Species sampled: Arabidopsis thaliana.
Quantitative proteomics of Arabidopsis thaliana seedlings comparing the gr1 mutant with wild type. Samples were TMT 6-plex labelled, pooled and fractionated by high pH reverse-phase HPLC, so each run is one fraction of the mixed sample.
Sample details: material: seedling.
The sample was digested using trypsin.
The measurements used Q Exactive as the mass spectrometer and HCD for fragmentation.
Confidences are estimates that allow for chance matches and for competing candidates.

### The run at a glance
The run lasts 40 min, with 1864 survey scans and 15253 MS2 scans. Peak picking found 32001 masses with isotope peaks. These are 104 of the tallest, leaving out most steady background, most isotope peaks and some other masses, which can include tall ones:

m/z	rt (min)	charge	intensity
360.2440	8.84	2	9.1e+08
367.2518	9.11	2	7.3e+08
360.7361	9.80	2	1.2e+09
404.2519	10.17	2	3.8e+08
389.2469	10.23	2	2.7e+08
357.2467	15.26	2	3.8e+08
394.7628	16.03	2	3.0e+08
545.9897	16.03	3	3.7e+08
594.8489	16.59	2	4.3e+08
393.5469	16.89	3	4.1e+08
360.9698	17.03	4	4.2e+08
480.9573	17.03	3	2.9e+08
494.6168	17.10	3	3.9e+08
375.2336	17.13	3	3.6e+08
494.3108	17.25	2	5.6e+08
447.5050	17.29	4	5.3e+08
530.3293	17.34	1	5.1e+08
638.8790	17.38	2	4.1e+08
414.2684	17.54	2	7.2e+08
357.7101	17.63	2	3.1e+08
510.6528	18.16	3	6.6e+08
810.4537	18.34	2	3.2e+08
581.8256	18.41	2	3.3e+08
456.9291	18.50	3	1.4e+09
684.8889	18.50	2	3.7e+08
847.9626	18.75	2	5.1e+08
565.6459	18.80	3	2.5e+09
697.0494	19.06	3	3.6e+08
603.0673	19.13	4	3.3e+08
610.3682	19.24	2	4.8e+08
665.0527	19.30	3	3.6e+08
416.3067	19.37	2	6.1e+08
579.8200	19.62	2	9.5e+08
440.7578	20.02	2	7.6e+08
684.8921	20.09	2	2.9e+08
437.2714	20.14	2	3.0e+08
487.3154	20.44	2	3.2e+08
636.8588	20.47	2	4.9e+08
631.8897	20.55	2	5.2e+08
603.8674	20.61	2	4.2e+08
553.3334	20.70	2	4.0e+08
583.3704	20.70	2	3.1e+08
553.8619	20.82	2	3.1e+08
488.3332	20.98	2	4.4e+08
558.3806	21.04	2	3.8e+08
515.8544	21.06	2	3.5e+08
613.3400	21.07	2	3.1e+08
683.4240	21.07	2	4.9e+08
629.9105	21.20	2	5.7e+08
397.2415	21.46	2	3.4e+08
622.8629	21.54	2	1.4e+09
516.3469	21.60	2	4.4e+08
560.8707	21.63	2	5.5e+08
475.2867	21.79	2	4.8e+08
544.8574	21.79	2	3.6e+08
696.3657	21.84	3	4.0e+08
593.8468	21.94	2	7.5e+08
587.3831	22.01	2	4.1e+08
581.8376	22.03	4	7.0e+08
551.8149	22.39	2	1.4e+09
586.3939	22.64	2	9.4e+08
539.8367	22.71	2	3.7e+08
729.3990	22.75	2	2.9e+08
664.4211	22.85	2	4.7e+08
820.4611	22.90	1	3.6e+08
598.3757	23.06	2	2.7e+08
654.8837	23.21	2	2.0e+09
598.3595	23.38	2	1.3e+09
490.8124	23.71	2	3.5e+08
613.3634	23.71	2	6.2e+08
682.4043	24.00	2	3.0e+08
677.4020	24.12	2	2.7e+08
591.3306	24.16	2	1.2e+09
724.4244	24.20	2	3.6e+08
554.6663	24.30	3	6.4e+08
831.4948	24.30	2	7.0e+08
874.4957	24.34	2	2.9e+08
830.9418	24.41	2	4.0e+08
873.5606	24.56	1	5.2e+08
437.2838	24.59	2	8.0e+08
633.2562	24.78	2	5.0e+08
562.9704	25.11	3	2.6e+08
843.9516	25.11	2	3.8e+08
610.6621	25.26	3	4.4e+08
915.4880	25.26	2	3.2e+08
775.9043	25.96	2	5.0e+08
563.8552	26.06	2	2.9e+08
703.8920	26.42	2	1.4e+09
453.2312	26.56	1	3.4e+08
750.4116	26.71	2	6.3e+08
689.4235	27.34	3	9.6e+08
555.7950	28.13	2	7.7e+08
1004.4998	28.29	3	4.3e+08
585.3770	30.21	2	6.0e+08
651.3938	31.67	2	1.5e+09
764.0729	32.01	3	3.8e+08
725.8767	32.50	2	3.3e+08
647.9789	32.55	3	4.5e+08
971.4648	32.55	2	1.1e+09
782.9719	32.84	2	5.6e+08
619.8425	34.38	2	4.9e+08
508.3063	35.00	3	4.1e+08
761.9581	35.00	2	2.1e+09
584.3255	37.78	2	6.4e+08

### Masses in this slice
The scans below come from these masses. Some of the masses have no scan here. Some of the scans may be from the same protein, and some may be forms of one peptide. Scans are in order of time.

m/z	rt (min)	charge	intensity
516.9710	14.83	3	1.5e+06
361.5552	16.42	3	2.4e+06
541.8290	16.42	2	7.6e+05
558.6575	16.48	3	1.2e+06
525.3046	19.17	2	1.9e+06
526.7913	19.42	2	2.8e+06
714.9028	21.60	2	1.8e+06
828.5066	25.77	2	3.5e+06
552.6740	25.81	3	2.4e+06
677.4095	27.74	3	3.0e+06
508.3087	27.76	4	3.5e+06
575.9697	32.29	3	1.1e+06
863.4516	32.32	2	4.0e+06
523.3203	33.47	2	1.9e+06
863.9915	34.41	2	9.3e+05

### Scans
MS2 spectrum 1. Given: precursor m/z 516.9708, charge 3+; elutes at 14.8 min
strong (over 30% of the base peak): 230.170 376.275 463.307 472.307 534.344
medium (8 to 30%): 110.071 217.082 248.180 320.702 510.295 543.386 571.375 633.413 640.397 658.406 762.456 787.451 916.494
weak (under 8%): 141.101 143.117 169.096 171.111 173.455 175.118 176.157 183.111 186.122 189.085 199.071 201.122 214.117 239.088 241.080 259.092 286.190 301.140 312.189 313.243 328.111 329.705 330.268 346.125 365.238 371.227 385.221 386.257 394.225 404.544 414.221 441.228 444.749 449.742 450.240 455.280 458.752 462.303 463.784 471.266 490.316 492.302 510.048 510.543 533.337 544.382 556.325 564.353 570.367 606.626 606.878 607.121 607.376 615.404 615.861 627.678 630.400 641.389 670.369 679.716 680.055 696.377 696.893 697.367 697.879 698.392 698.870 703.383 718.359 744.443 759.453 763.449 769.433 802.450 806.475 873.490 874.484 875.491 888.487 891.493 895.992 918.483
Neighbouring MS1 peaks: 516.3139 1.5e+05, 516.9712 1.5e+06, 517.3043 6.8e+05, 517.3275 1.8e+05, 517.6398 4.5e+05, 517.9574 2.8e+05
Fragment matches: 376.28 is y(1), 463.31 is y(2), 534.34 is y(3), 633.41 is y(4), 762.46 is y(5), 891.49 is y(6), 472.31 is b(2), 571.38 is b(3), 286.19 is b(3)^2, 658.41 is b(4), 329.71 is b(4)^2, 787.45 is b(5), 394.23 is b(5)^2, 916.49 is b(6), 458.75 is b(6)^2, 615.40 is y(4)-18, 744.44 is y(5)-18, 873.49 is y(6)-18, 874.48 is y(6)-17, 455.28 is b(2)-17, 640.40 is b(4)-18, 641.39 is b(4)-17, 320.70 is b(4)-18^2, 769.43 is b(5)-18, 385.22 is b(5)-18^2, 449.74 is b(6)-18^2, 450.24 is b(6)-17^2, 330.27 is a(1), 543.39 is a(3), 759.45 is a(5), 143.12 is internal VA-28, 171.11 is internal VA, 186.12 is internal NV-28, 189.09 is internal SE-28, 199.07 is internal SE-18, 214.12 is internal NV, 217.08 is internal SE, 241.08 is internal EE-18, 259.09 is internal EE, 328.11 is internal SEE-18, 346.13 is internal SEE, 230.17 is tag ion, 875.49 is y(6)-17 M+1
Peptide call: K(tmt)NVSEEVASK(tmt)
Assignment confidence: 0.95
From: Triosephosphate isomerase, chloroplastic (TIM, Q9SKP6)

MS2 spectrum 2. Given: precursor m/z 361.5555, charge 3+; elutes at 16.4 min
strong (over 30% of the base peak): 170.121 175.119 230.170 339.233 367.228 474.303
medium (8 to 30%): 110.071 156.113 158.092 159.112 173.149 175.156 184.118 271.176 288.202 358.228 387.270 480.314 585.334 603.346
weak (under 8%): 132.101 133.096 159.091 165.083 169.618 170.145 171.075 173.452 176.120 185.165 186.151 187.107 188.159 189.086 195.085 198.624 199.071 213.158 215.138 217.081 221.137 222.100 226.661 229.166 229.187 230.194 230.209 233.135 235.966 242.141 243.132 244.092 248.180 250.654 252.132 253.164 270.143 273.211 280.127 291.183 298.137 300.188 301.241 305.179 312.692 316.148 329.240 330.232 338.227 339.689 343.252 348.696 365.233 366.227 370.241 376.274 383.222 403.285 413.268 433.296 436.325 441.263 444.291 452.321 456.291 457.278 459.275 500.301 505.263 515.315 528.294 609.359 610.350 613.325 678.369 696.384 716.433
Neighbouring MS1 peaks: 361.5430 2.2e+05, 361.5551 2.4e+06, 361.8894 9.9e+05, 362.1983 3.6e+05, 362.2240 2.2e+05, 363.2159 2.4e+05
Fragment matches: 175.12 is y(1), 288.20 is y(2), 387.27 is y(3), 474.30 is y(4), 603.35 is y(5), 716.43 is y(6), 367.23 is b(1), 184.12 is b(1)^2, 480.31 is b(2), 609.36 is b(3), 305.18 is b(3)^2, 696.38 is b(4), 348.70 is b(4)^2, 158.09 is y(1)-17, 271.18 is y(2)-17, 370.24 is y(3)-17, 456.29 is y(4)-18, 457.28 is y(4)-17, 585.33 is y(5)-18, 678.37 is b(4)-18, 339.69 is b(4)-18^2, 339.23 is a(1), 452.32 is a(2), 159.11 is internal SV-28, 185.17 is internal VI-28, 187.11 is internal SV, 189.09 is internal ES-28, 199.07 is internal ES-18, 213.16 is internal VI, 215.14 is internal LE-28, 217.08 is internal ES, 243.13 is internal LE, 298.14 is internal ESV-18, 316.15 is internal ESV, 110.07 is H immonium, 230.17 is tag ion
Peptide call: (tmt)-HLESVIR
Assignment confidence: 0.95
From: Phragmoplastin DRP1E (DRP1E, Q9FNX5) (or a close relative)

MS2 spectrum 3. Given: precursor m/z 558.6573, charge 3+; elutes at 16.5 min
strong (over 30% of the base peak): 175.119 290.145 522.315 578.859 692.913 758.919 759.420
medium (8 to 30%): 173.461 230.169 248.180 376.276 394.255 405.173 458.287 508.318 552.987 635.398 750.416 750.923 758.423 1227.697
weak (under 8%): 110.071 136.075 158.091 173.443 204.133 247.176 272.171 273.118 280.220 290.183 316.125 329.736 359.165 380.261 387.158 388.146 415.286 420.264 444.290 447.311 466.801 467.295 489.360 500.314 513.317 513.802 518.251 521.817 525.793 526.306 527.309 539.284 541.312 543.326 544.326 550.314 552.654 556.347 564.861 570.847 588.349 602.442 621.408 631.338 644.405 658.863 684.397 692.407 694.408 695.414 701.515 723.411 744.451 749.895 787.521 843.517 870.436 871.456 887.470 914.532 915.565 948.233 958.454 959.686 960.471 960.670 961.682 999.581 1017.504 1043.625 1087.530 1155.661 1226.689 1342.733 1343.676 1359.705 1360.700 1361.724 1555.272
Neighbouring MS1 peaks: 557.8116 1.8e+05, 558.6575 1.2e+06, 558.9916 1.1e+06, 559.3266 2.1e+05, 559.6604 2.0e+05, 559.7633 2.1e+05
Fragment matches: 175.12 is y(1), 290.15 is y(2), 405.17 is y(3), 518.25 is y(4), 631.34 is y(5), 1087.53 is y(9), 329.74 is b(2)^2, 394.26 is b(3)^2, 915.57 is b(4), 458.29 is b(4)^2, 1043.63 is b(5), 522.32 is b(5)^2, 578.86 is b(6)^2, 635.40 is b(7)^2, 692.91 is b(8)^2, 750.42 is b(9)^2, 158.09 is y(1)-17, 273.12 is y(2)-17, 387.16 is y(3)-18, 388.15 is y(3)-17, 870.44 is y(7)-17, 513.32 is b(5)-18^2, 513.80 is b(5)-17^2, 684.40 is b(8)-17^2, 552.65 is parent-18^3, 552.99 is parent-17^3, 230.17 is tag ion, 750.92 is b(9)^2 M+1
Peptide call: (tmt)-K(tmt)AEQQLIN(deam)DR
Assignment confidence: 0.99
From: Aspartate aminotransferase 3, chloroplastic (ASP3, P46644)

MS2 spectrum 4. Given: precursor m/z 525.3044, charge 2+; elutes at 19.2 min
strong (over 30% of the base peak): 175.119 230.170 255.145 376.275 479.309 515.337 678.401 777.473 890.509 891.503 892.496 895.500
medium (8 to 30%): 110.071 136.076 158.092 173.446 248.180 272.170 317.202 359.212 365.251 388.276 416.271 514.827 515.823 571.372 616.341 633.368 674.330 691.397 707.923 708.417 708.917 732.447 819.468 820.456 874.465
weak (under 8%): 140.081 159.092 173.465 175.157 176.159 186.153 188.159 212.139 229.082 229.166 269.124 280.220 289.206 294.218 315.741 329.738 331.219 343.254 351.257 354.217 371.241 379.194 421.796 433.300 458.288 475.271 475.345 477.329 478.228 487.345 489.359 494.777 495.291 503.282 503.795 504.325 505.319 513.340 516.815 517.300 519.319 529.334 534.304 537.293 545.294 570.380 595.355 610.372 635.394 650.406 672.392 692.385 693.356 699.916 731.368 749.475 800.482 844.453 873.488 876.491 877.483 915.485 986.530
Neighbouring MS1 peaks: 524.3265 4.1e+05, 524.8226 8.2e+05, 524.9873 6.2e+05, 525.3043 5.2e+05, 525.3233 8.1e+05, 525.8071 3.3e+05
Fragment matches: nothing assigned
Peptide call: unknown
Part of the spectrum fits: (tmt)-SVVYVPR (2+, m/z 524.82): 175.12 is y(1), 272.17 is y(2), 371.24 is y(3), 416.27 is b(2), 515.34 is b(3), 534.30 is y(4), 633.37 is y(5), 678.40 is b(4), 777.47 is b(5)

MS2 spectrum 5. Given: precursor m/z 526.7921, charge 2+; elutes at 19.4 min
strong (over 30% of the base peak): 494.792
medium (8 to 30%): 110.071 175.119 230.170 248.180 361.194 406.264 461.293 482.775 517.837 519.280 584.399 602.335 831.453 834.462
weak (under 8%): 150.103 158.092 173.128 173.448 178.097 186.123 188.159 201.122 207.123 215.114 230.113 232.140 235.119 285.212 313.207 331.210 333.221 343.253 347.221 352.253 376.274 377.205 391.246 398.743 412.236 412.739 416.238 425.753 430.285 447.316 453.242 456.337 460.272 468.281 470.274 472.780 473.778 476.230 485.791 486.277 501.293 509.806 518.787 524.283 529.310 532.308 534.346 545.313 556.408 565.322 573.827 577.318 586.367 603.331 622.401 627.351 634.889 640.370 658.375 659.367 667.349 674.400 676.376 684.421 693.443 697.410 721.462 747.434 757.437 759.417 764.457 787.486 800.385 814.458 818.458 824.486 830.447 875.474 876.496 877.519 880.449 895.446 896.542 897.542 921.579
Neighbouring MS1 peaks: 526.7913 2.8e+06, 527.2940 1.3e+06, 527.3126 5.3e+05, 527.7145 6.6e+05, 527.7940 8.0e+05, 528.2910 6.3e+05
Fragment matches: 175.12 is y(1), 232.14 is y(2), 331.21 is y(3), 529.31 is y(5), 676.38 is y(6), 377.21 is b(1), 158.09 is y(1)-17, 215.11 is y(2)-17, 658.38 is y(6)-18, 460.27 is b(2)-64, 494.79 is parent-64^2, 230.17 is tag ion
Peptide call: (tmt)-M(ox)FPTVGR
Assignment confidence: 0.90
From: Probable histone-arginine methyltransferase 1.3 (PRMT13, Q84W92) (or a close relative)

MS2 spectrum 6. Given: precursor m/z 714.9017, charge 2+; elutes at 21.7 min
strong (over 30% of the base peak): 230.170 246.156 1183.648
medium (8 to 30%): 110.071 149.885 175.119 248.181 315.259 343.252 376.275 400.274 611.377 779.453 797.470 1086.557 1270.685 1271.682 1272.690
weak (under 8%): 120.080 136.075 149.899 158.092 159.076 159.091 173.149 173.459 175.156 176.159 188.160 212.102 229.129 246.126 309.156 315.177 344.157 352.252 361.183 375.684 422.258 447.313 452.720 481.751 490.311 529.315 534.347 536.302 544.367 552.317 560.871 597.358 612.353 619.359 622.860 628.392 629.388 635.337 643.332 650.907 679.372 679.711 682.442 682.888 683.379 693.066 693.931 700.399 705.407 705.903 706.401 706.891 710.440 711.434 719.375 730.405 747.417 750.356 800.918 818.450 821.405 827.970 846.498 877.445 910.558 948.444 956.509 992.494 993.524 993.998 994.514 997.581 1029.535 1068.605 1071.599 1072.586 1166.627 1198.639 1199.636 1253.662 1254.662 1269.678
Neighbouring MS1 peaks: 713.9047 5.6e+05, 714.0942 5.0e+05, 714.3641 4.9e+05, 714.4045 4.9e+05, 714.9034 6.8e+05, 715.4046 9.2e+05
Fragment matches: 175.12 is y(1), 246.16 is y(2), 361.18 is y(3), 719.38 is y(7), 818.45 is y(8), 1029.54 is y(10), 1086.56 is y(11), 343.25 is b(1), 400.27 is b(2), 611.38 is b(4), 710.44 is b(5), 797.47 is b(6), 910.56 is b(7), 997.58 is b(8), 1068.61 is b(9), 1183.65 is b(10), 158.09 is y(1)-17, 229.13 is y(2)-17, 344.16 is y(3)-17, 779.45 is b(6)-18, 1166.63 is b(10)-17, 315.26 is a(1), 682.44 is a(5), 705.90 is parent-18^2, 706.40 is parent-17^2, 159.08 is internal SA, 212.10 is internal PN, 230.17 is tag ion
Peptide call: (tmt)-IGPNVSISAN(deam)AR
Assignment confidence: 0.99
From: Uncharacterized protein (AN1_LOCUS6532, A0A654EU67)

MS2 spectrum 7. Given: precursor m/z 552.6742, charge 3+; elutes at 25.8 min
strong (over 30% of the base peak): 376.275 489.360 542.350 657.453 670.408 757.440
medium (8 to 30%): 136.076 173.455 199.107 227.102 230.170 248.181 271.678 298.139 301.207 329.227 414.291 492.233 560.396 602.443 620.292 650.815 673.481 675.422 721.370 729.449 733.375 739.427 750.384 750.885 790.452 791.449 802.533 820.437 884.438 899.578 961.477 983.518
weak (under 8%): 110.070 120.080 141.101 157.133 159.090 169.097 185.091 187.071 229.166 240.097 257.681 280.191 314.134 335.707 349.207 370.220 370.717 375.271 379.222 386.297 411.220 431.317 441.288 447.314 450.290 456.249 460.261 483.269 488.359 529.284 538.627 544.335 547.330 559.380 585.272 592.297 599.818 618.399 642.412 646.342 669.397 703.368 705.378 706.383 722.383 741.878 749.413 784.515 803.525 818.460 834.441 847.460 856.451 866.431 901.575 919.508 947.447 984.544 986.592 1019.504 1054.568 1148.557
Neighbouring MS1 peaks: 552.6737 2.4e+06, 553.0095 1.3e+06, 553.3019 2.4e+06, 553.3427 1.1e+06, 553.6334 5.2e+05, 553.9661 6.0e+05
Fragment matches: 376.28 is y(1), 489.36 is y(2), 602.44 is y(3), 673.48 is y(4), 899.58 is y(6), 450.29 is y(6)^2, 301.21 is b(1), 414.29 is b(2), 542.35 is b(3), 670.41 is b(4), 757.44 is b(5), 1054.57 is b(8), 784.52 is y(5)-18, 441.29 is y(6)-18^2, 669.40 is y(10)-18^2, 739.43 is b(5)-18, 386.30 is a(2), 642.41 is a(4), 729.45 is a(5), 185.09 is internal SP, 199.11 is internal PE-28, 227.10 is internal PE, 298.14 is internal PEA, 314.13 is internal SPE, 411.22 is internal PEAL, 230.17 is tag ion
Peptide call: (tmt)-AIQQSPEALLK(tmt)
Assignment confidence: 0.99
From: Proteinaceous RNase P 1, chloroplastic/mitochondrial (PRORP1, Q66GI4)

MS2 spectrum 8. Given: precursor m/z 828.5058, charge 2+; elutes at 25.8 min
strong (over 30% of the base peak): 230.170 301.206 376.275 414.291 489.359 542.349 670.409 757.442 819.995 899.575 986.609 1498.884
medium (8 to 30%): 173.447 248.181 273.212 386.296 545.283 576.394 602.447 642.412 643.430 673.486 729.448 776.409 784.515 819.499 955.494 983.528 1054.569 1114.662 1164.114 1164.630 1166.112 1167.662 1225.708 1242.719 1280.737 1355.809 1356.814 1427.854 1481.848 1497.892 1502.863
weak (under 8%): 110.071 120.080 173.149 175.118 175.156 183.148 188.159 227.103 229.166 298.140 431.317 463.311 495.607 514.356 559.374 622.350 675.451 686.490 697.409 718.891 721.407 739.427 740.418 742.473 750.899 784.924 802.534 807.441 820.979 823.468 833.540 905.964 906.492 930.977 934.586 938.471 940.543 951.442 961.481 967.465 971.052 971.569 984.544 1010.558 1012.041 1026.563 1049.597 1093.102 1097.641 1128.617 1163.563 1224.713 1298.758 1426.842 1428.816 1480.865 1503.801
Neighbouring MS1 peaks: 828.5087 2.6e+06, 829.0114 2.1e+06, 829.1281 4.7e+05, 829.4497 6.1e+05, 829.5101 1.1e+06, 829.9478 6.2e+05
Same neutral mass as scan 7, at another charge and at about the same time. The peaks in common include that scan's b(4), b(5), b(8), y(1), y(2), y(3), y(4) and y(6).
Fragment matches: 376.28 is y(1), 489.36 is y(2), 602.45 is y(3), 673.49 is y(4), 802.53 is y(5), 899.58 is y(6), 986.61 is y(7), 1114.66 is y(8), 1242.72 is y(9), 1355.81 is y(10), 301.21 is b(1), 414.29 is b(2), 542.35 is b(3), 670.41 is b(4), 757.44 is b(5), 983.53 is b(7), 1054.57 is b(8), 1167.66 is b(9), 1280.74 is b(10), 784.52 is y(5)-18, 1097.64 is y(8)-17, 1224.71 is y(9)-18, 1225.71 is y(9)-17, 739.43 is b(5)-18, 740.42 is b(5)-17, 273.21 is a(1), 386.30 is a(2), 514.36 is a(3), 642.41 is a(4), 729.45 is a(5), 819.50 is parent-18^2, 820.00 is parent-17^2, 227.10 is internal PE, 298.14 is internal PEA, 230.17 is tag ion, 1356.81 is y(10) M+1
Peptide call: (tmt)-AIQQSPEALLK(tmt)
Assignment confidence: 0.99
From: Proteinaceous RNase P 1, chloroplastic/mitochondrial (PRORP1, Q66GI4)

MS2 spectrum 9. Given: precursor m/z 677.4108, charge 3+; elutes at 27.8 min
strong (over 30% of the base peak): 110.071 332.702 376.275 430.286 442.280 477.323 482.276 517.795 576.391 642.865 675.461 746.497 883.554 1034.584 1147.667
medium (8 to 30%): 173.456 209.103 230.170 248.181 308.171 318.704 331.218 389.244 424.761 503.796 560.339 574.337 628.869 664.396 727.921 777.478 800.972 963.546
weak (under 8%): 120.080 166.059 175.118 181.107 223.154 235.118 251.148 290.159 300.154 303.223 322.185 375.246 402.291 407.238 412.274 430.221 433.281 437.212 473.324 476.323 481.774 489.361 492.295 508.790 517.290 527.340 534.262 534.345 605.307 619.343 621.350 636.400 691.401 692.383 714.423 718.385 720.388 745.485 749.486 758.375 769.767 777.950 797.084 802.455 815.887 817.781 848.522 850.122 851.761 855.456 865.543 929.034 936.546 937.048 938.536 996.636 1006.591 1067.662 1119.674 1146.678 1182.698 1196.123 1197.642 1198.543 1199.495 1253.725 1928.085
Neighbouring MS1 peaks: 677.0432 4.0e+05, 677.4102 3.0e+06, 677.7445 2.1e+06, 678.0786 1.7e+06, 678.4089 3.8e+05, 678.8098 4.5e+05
Fragment matches: 376.28 is y(1), 477.32 is y(2), 576.39 is y(3), 675.46 is y(4), 746.50 is y(5), 883.55 is y(6), 442.28 is y(6)^2, 996.64 is y(7), 534.35 is y(8)^2, 1182.70 is y(9), 800.97 is y(13)^2, 331.22 is b(1), 430.29 is b(2), 527.34 is b(3), 664.40 is b(4), 332.70 is b(4)^2, 777.48 is b(5), 389.24 is b(5)^2, 848.52 is b(6), 424.76 is b(6)^2, 963.55 is b(7), 482.28 is b(7)^2, 1034.58 is b(8), 517.80 is b(8)^2, 1147.67 is b(9), 574.34 is b(9)^2, 642.87 is b(10)^2, 727.92 is b(12)^2, 865.54 is y(6)-18, 433.28 is y(6)-18^2, 412.27 is b(2)-18, 508.79 is b(8)-18^2, 303.22 is a(1), 402.29 is a(2), 636.40 is a(4), 749.49 is a(5), 1006.59 is a(8), 1119.67 is a(9), 181.11 is internal HA-28, 209.10 is internal HA, 223.15 is internal HL-28, 235.12 is internal PH, 251.15 is internal HL, 300.15 is internal LAD, 308.17 is internal HAV, 322.19 is internal HLA, 407.24 is internal HAVV, 437.21 is internal HLAD, 605.31 is internal PHLADA, 110.07 is H immonium, 230.17 is tag ion
Peptide call: (tmt)-TVPHLADAIHAVVTK(tmt)
Assignment confidence: 0.99
From: Aspartate aminotransferase 3, chloroplastic (ASP3, P46644)

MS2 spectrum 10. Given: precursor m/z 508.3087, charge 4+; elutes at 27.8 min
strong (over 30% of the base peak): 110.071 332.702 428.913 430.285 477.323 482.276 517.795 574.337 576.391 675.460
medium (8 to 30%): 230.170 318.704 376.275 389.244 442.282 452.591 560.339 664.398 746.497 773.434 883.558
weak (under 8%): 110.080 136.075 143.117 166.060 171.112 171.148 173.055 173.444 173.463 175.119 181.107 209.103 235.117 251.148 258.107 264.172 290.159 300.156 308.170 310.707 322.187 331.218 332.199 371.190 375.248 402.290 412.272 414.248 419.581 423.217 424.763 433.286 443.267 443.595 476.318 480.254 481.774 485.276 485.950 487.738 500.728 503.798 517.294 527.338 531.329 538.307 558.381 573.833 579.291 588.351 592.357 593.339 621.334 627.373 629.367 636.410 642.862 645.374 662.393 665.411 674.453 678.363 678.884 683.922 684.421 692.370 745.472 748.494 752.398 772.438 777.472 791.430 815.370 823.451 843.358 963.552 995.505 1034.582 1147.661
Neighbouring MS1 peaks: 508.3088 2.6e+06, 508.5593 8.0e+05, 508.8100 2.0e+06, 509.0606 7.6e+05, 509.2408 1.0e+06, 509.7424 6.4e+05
The same neutral mass as scan 9, at another charge and at about the same time. Recurring here: scan 9's b(10)^2, y(1), y(2), y(3), y(4), y(5), y(6) and y(6)^2.
Fragment matches: 376.28 is y(1), 477.32 is y(2), 576.39 is y(3), 675.46 is y(4), 746.50 is y(5), 883.56 is y(6), 442.28 is y(6)^2, 627.37 is y(10)^2, 683.92 is y(11)^2, 331.22 is b(1), 430.29 is b(2), 527.34 is b(3), 664.40 is b(4), 332.70 is b(4)^2, 389.24 is b(5)^2, 424.76 is b(6)^2, 963.55 is b(7), 482.28 is b(7)^2, 1034.58 is b(8), 517.80 is b(8)^2, 1147.66 is b(9), 574.34 is b(9)^2, 642.86 is b(10)^2, 428.91 is b(10)^3, 452.59 is b(11)^3, 558.38 is y(3)-18, 412.27 is b(2)-18, 402.29 is a(2), 143.12 is internal AV-28, 171.11 is internal AV, 181.11 is internal HA-28, 209.10 is internal HA, 235.12 is internal PH, 251.15 is internal HL, 258.11 is internal ADA, 300.16 is internal LAD, 308.17 is internal HAV, 322.19 is internal HLA, 371.19 is internal LADA, 110.07 is H immonium, 230.17 is tag ion, 684.42 is y(11)^2 M+1
Peptide call: (tmt)-TVPHLADAIHAVVTK(tmt)
Assignment confidence: 0.99
From: Aspartate aminotransferase 3, chloroplastic (ASP3, P46644)

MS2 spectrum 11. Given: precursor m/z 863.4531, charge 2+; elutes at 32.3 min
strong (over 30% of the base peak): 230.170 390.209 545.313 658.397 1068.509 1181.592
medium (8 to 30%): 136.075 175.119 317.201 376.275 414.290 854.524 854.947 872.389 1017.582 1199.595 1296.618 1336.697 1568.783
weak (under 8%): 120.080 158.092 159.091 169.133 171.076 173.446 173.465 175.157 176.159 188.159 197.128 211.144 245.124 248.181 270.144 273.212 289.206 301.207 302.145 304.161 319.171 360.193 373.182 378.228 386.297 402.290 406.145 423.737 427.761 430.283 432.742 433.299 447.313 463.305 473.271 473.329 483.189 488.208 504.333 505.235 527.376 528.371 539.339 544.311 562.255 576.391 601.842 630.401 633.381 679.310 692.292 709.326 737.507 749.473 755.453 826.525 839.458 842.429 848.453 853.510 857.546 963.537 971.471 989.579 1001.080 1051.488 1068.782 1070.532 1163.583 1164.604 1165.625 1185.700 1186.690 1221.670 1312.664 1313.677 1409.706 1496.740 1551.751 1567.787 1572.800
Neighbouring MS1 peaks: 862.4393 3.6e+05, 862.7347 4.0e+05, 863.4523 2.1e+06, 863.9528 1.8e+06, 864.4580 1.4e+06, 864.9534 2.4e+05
Fragment matches: 175.12 is y(1), 319.17 is y(3), 390.21 is y(4), 505.24 is y(5), 562.26 is y(6), 709.33 is y(7), 872.39 is y(8), 1068.51 is y(10), 1181.59 is y(11), 1296.62 is y(12), 1409.71 is y(13), 317.20 is b(1), 430.28 is b(2), 545.31 is b(3), 658.40 is b(4), 755.45 is b(5), 854.52 is b(6), 1017.58 is b(7), 1221.67 is b(9), 1336.70 is b(10), 158.09 is y(1)-17, 245.12 is y(2)-17, 302.15 is y(3)-17, 373.18 is y(4)-17, 488.21 is y(5)-17, 1051.49 is y(10)-17, 1163.58 is y(11)-18, 289.21 is a(1), 402.29 is a(2), 630.40 is a(4), 826.53 is a(6), 989.58 is a(7), 854.95 is parent-17^2, 169.13 is internal PV-28, 197.13 is internal PV, 211.14 is internal LP, 360.19 is internal PVY, 483.19 is internal YFGD, 679.31 is internal PVYFGD, 120.08 is F immonium, 136.08 is Y immonium, 230.17 is tag ion
Peptide call: (tmt)-SLDLPVYFGDAGSR
Assignment confidence: 0.99
From: K(+) efflux antiporter 2, chloroplastic (KEA2, O65272)
Probable co-eluting peptide: (tmt)-AILPILQAEEDER (2+, m/z 863.48): 304.16 is y(2), 414.29 is b(2), 527.38 is b(3), 737.51 is b(5), 1199.60 is y(10), 1312.66 is y(11)

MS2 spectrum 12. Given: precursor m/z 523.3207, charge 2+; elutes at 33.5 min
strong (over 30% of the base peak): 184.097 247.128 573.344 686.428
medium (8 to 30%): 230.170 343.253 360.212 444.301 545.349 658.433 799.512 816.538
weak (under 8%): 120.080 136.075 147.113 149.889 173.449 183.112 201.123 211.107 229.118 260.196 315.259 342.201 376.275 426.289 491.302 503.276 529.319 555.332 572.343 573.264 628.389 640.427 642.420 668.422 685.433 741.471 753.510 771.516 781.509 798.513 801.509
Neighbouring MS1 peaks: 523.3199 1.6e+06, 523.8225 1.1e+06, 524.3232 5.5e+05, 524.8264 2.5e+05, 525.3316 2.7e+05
Fragment matches: nothing assigned
Peptide call: no peptide assigned

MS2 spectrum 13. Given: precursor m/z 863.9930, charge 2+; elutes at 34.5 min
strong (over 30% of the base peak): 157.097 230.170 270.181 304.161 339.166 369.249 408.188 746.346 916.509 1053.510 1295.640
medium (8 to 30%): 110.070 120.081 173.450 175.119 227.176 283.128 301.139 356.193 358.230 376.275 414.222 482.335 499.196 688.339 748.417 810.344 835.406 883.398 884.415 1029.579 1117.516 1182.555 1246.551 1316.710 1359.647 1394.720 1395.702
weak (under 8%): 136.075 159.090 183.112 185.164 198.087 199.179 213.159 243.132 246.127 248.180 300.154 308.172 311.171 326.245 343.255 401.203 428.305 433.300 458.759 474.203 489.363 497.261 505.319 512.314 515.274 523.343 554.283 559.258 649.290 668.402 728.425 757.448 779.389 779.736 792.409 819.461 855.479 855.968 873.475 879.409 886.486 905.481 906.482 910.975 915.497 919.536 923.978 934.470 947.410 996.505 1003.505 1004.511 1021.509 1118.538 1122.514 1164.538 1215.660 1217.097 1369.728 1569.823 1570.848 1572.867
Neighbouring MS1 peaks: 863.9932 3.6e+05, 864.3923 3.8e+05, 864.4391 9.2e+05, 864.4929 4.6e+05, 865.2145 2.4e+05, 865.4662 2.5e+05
Fragment matches: 376.28 is y(1), 523.34 is y(2), 757.45 is y(4), 886.49 is y(5), 358.23 is b(1), 728.43 is b(4), 855.48 is parent-17^2, 120.08 is F immonium, 230.17 is tag ion
Peptide call: (tmt)-QIQELESFFK(tmt)
Assignment confidence: 0.90
From: Homeobox-leucine zipper protein PROTODERMAL FACTOR 2 (PDF2, Q93V99) (or a close relative)

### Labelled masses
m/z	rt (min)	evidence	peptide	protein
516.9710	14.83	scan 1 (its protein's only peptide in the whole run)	K(tmt)NVSEEVASK(tmt)	TIM (rests on one peptide)
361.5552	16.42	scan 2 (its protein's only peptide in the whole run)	(tmt)-HLESVIR	DRP1E (or a close relative) (rests on one peptide)
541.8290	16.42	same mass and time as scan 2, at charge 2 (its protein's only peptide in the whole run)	(tmt)-HLESVIR	DRP1E (or a close relative) (rests on one peptide)
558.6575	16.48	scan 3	(tmt)-K(tmt)AEQQLIN(deam)DR	ASP3
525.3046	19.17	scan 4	unknown	-
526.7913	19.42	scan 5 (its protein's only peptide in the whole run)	(tmt)-M(ox)FPTVGR	PRMT13 (or a close relative) (rests on one peptide)
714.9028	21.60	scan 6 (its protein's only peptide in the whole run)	(tmt)-IGPNVSISAN(deam)AR	Uncharacterized protein (A0A654EU67) (rests on one peptide)
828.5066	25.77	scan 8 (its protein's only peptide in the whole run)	(tmt)-AIQQSPEALLK(tmt)	PRORP1 (rests on one peptide)
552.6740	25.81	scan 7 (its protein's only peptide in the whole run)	(tmt)-AIQQSPEALLK(tmt)	PRORP1 (rests on one peptide)
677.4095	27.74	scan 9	(tmt)-TVPHLADAIHAVVTK(tmt)	ASP3
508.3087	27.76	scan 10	(tmt)-TVPHLADAIHAVVTK(tmt)	ASP3
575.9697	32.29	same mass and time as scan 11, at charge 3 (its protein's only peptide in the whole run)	(tmt)-SLDLPVYFGDAGSR	KEA2 (rests on one peptide)
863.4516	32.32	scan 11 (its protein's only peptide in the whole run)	(tmt)-SLDLPVYFGDAGSR	KEA2 (rests on one peptide)
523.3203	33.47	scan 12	unknown	-
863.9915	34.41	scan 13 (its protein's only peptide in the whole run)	(tmt)-QIQELESFFK(tmt)	PDF2 (or a close relative) (rests on one peptide)

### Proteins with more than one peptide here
- Scans 3, 9 and 10: 2 peptides of Aspartate aminotransferase 3, chloroplastic (ASP3, P46644). These scans cover residues 98-107 and 433-447 of its 449 residues.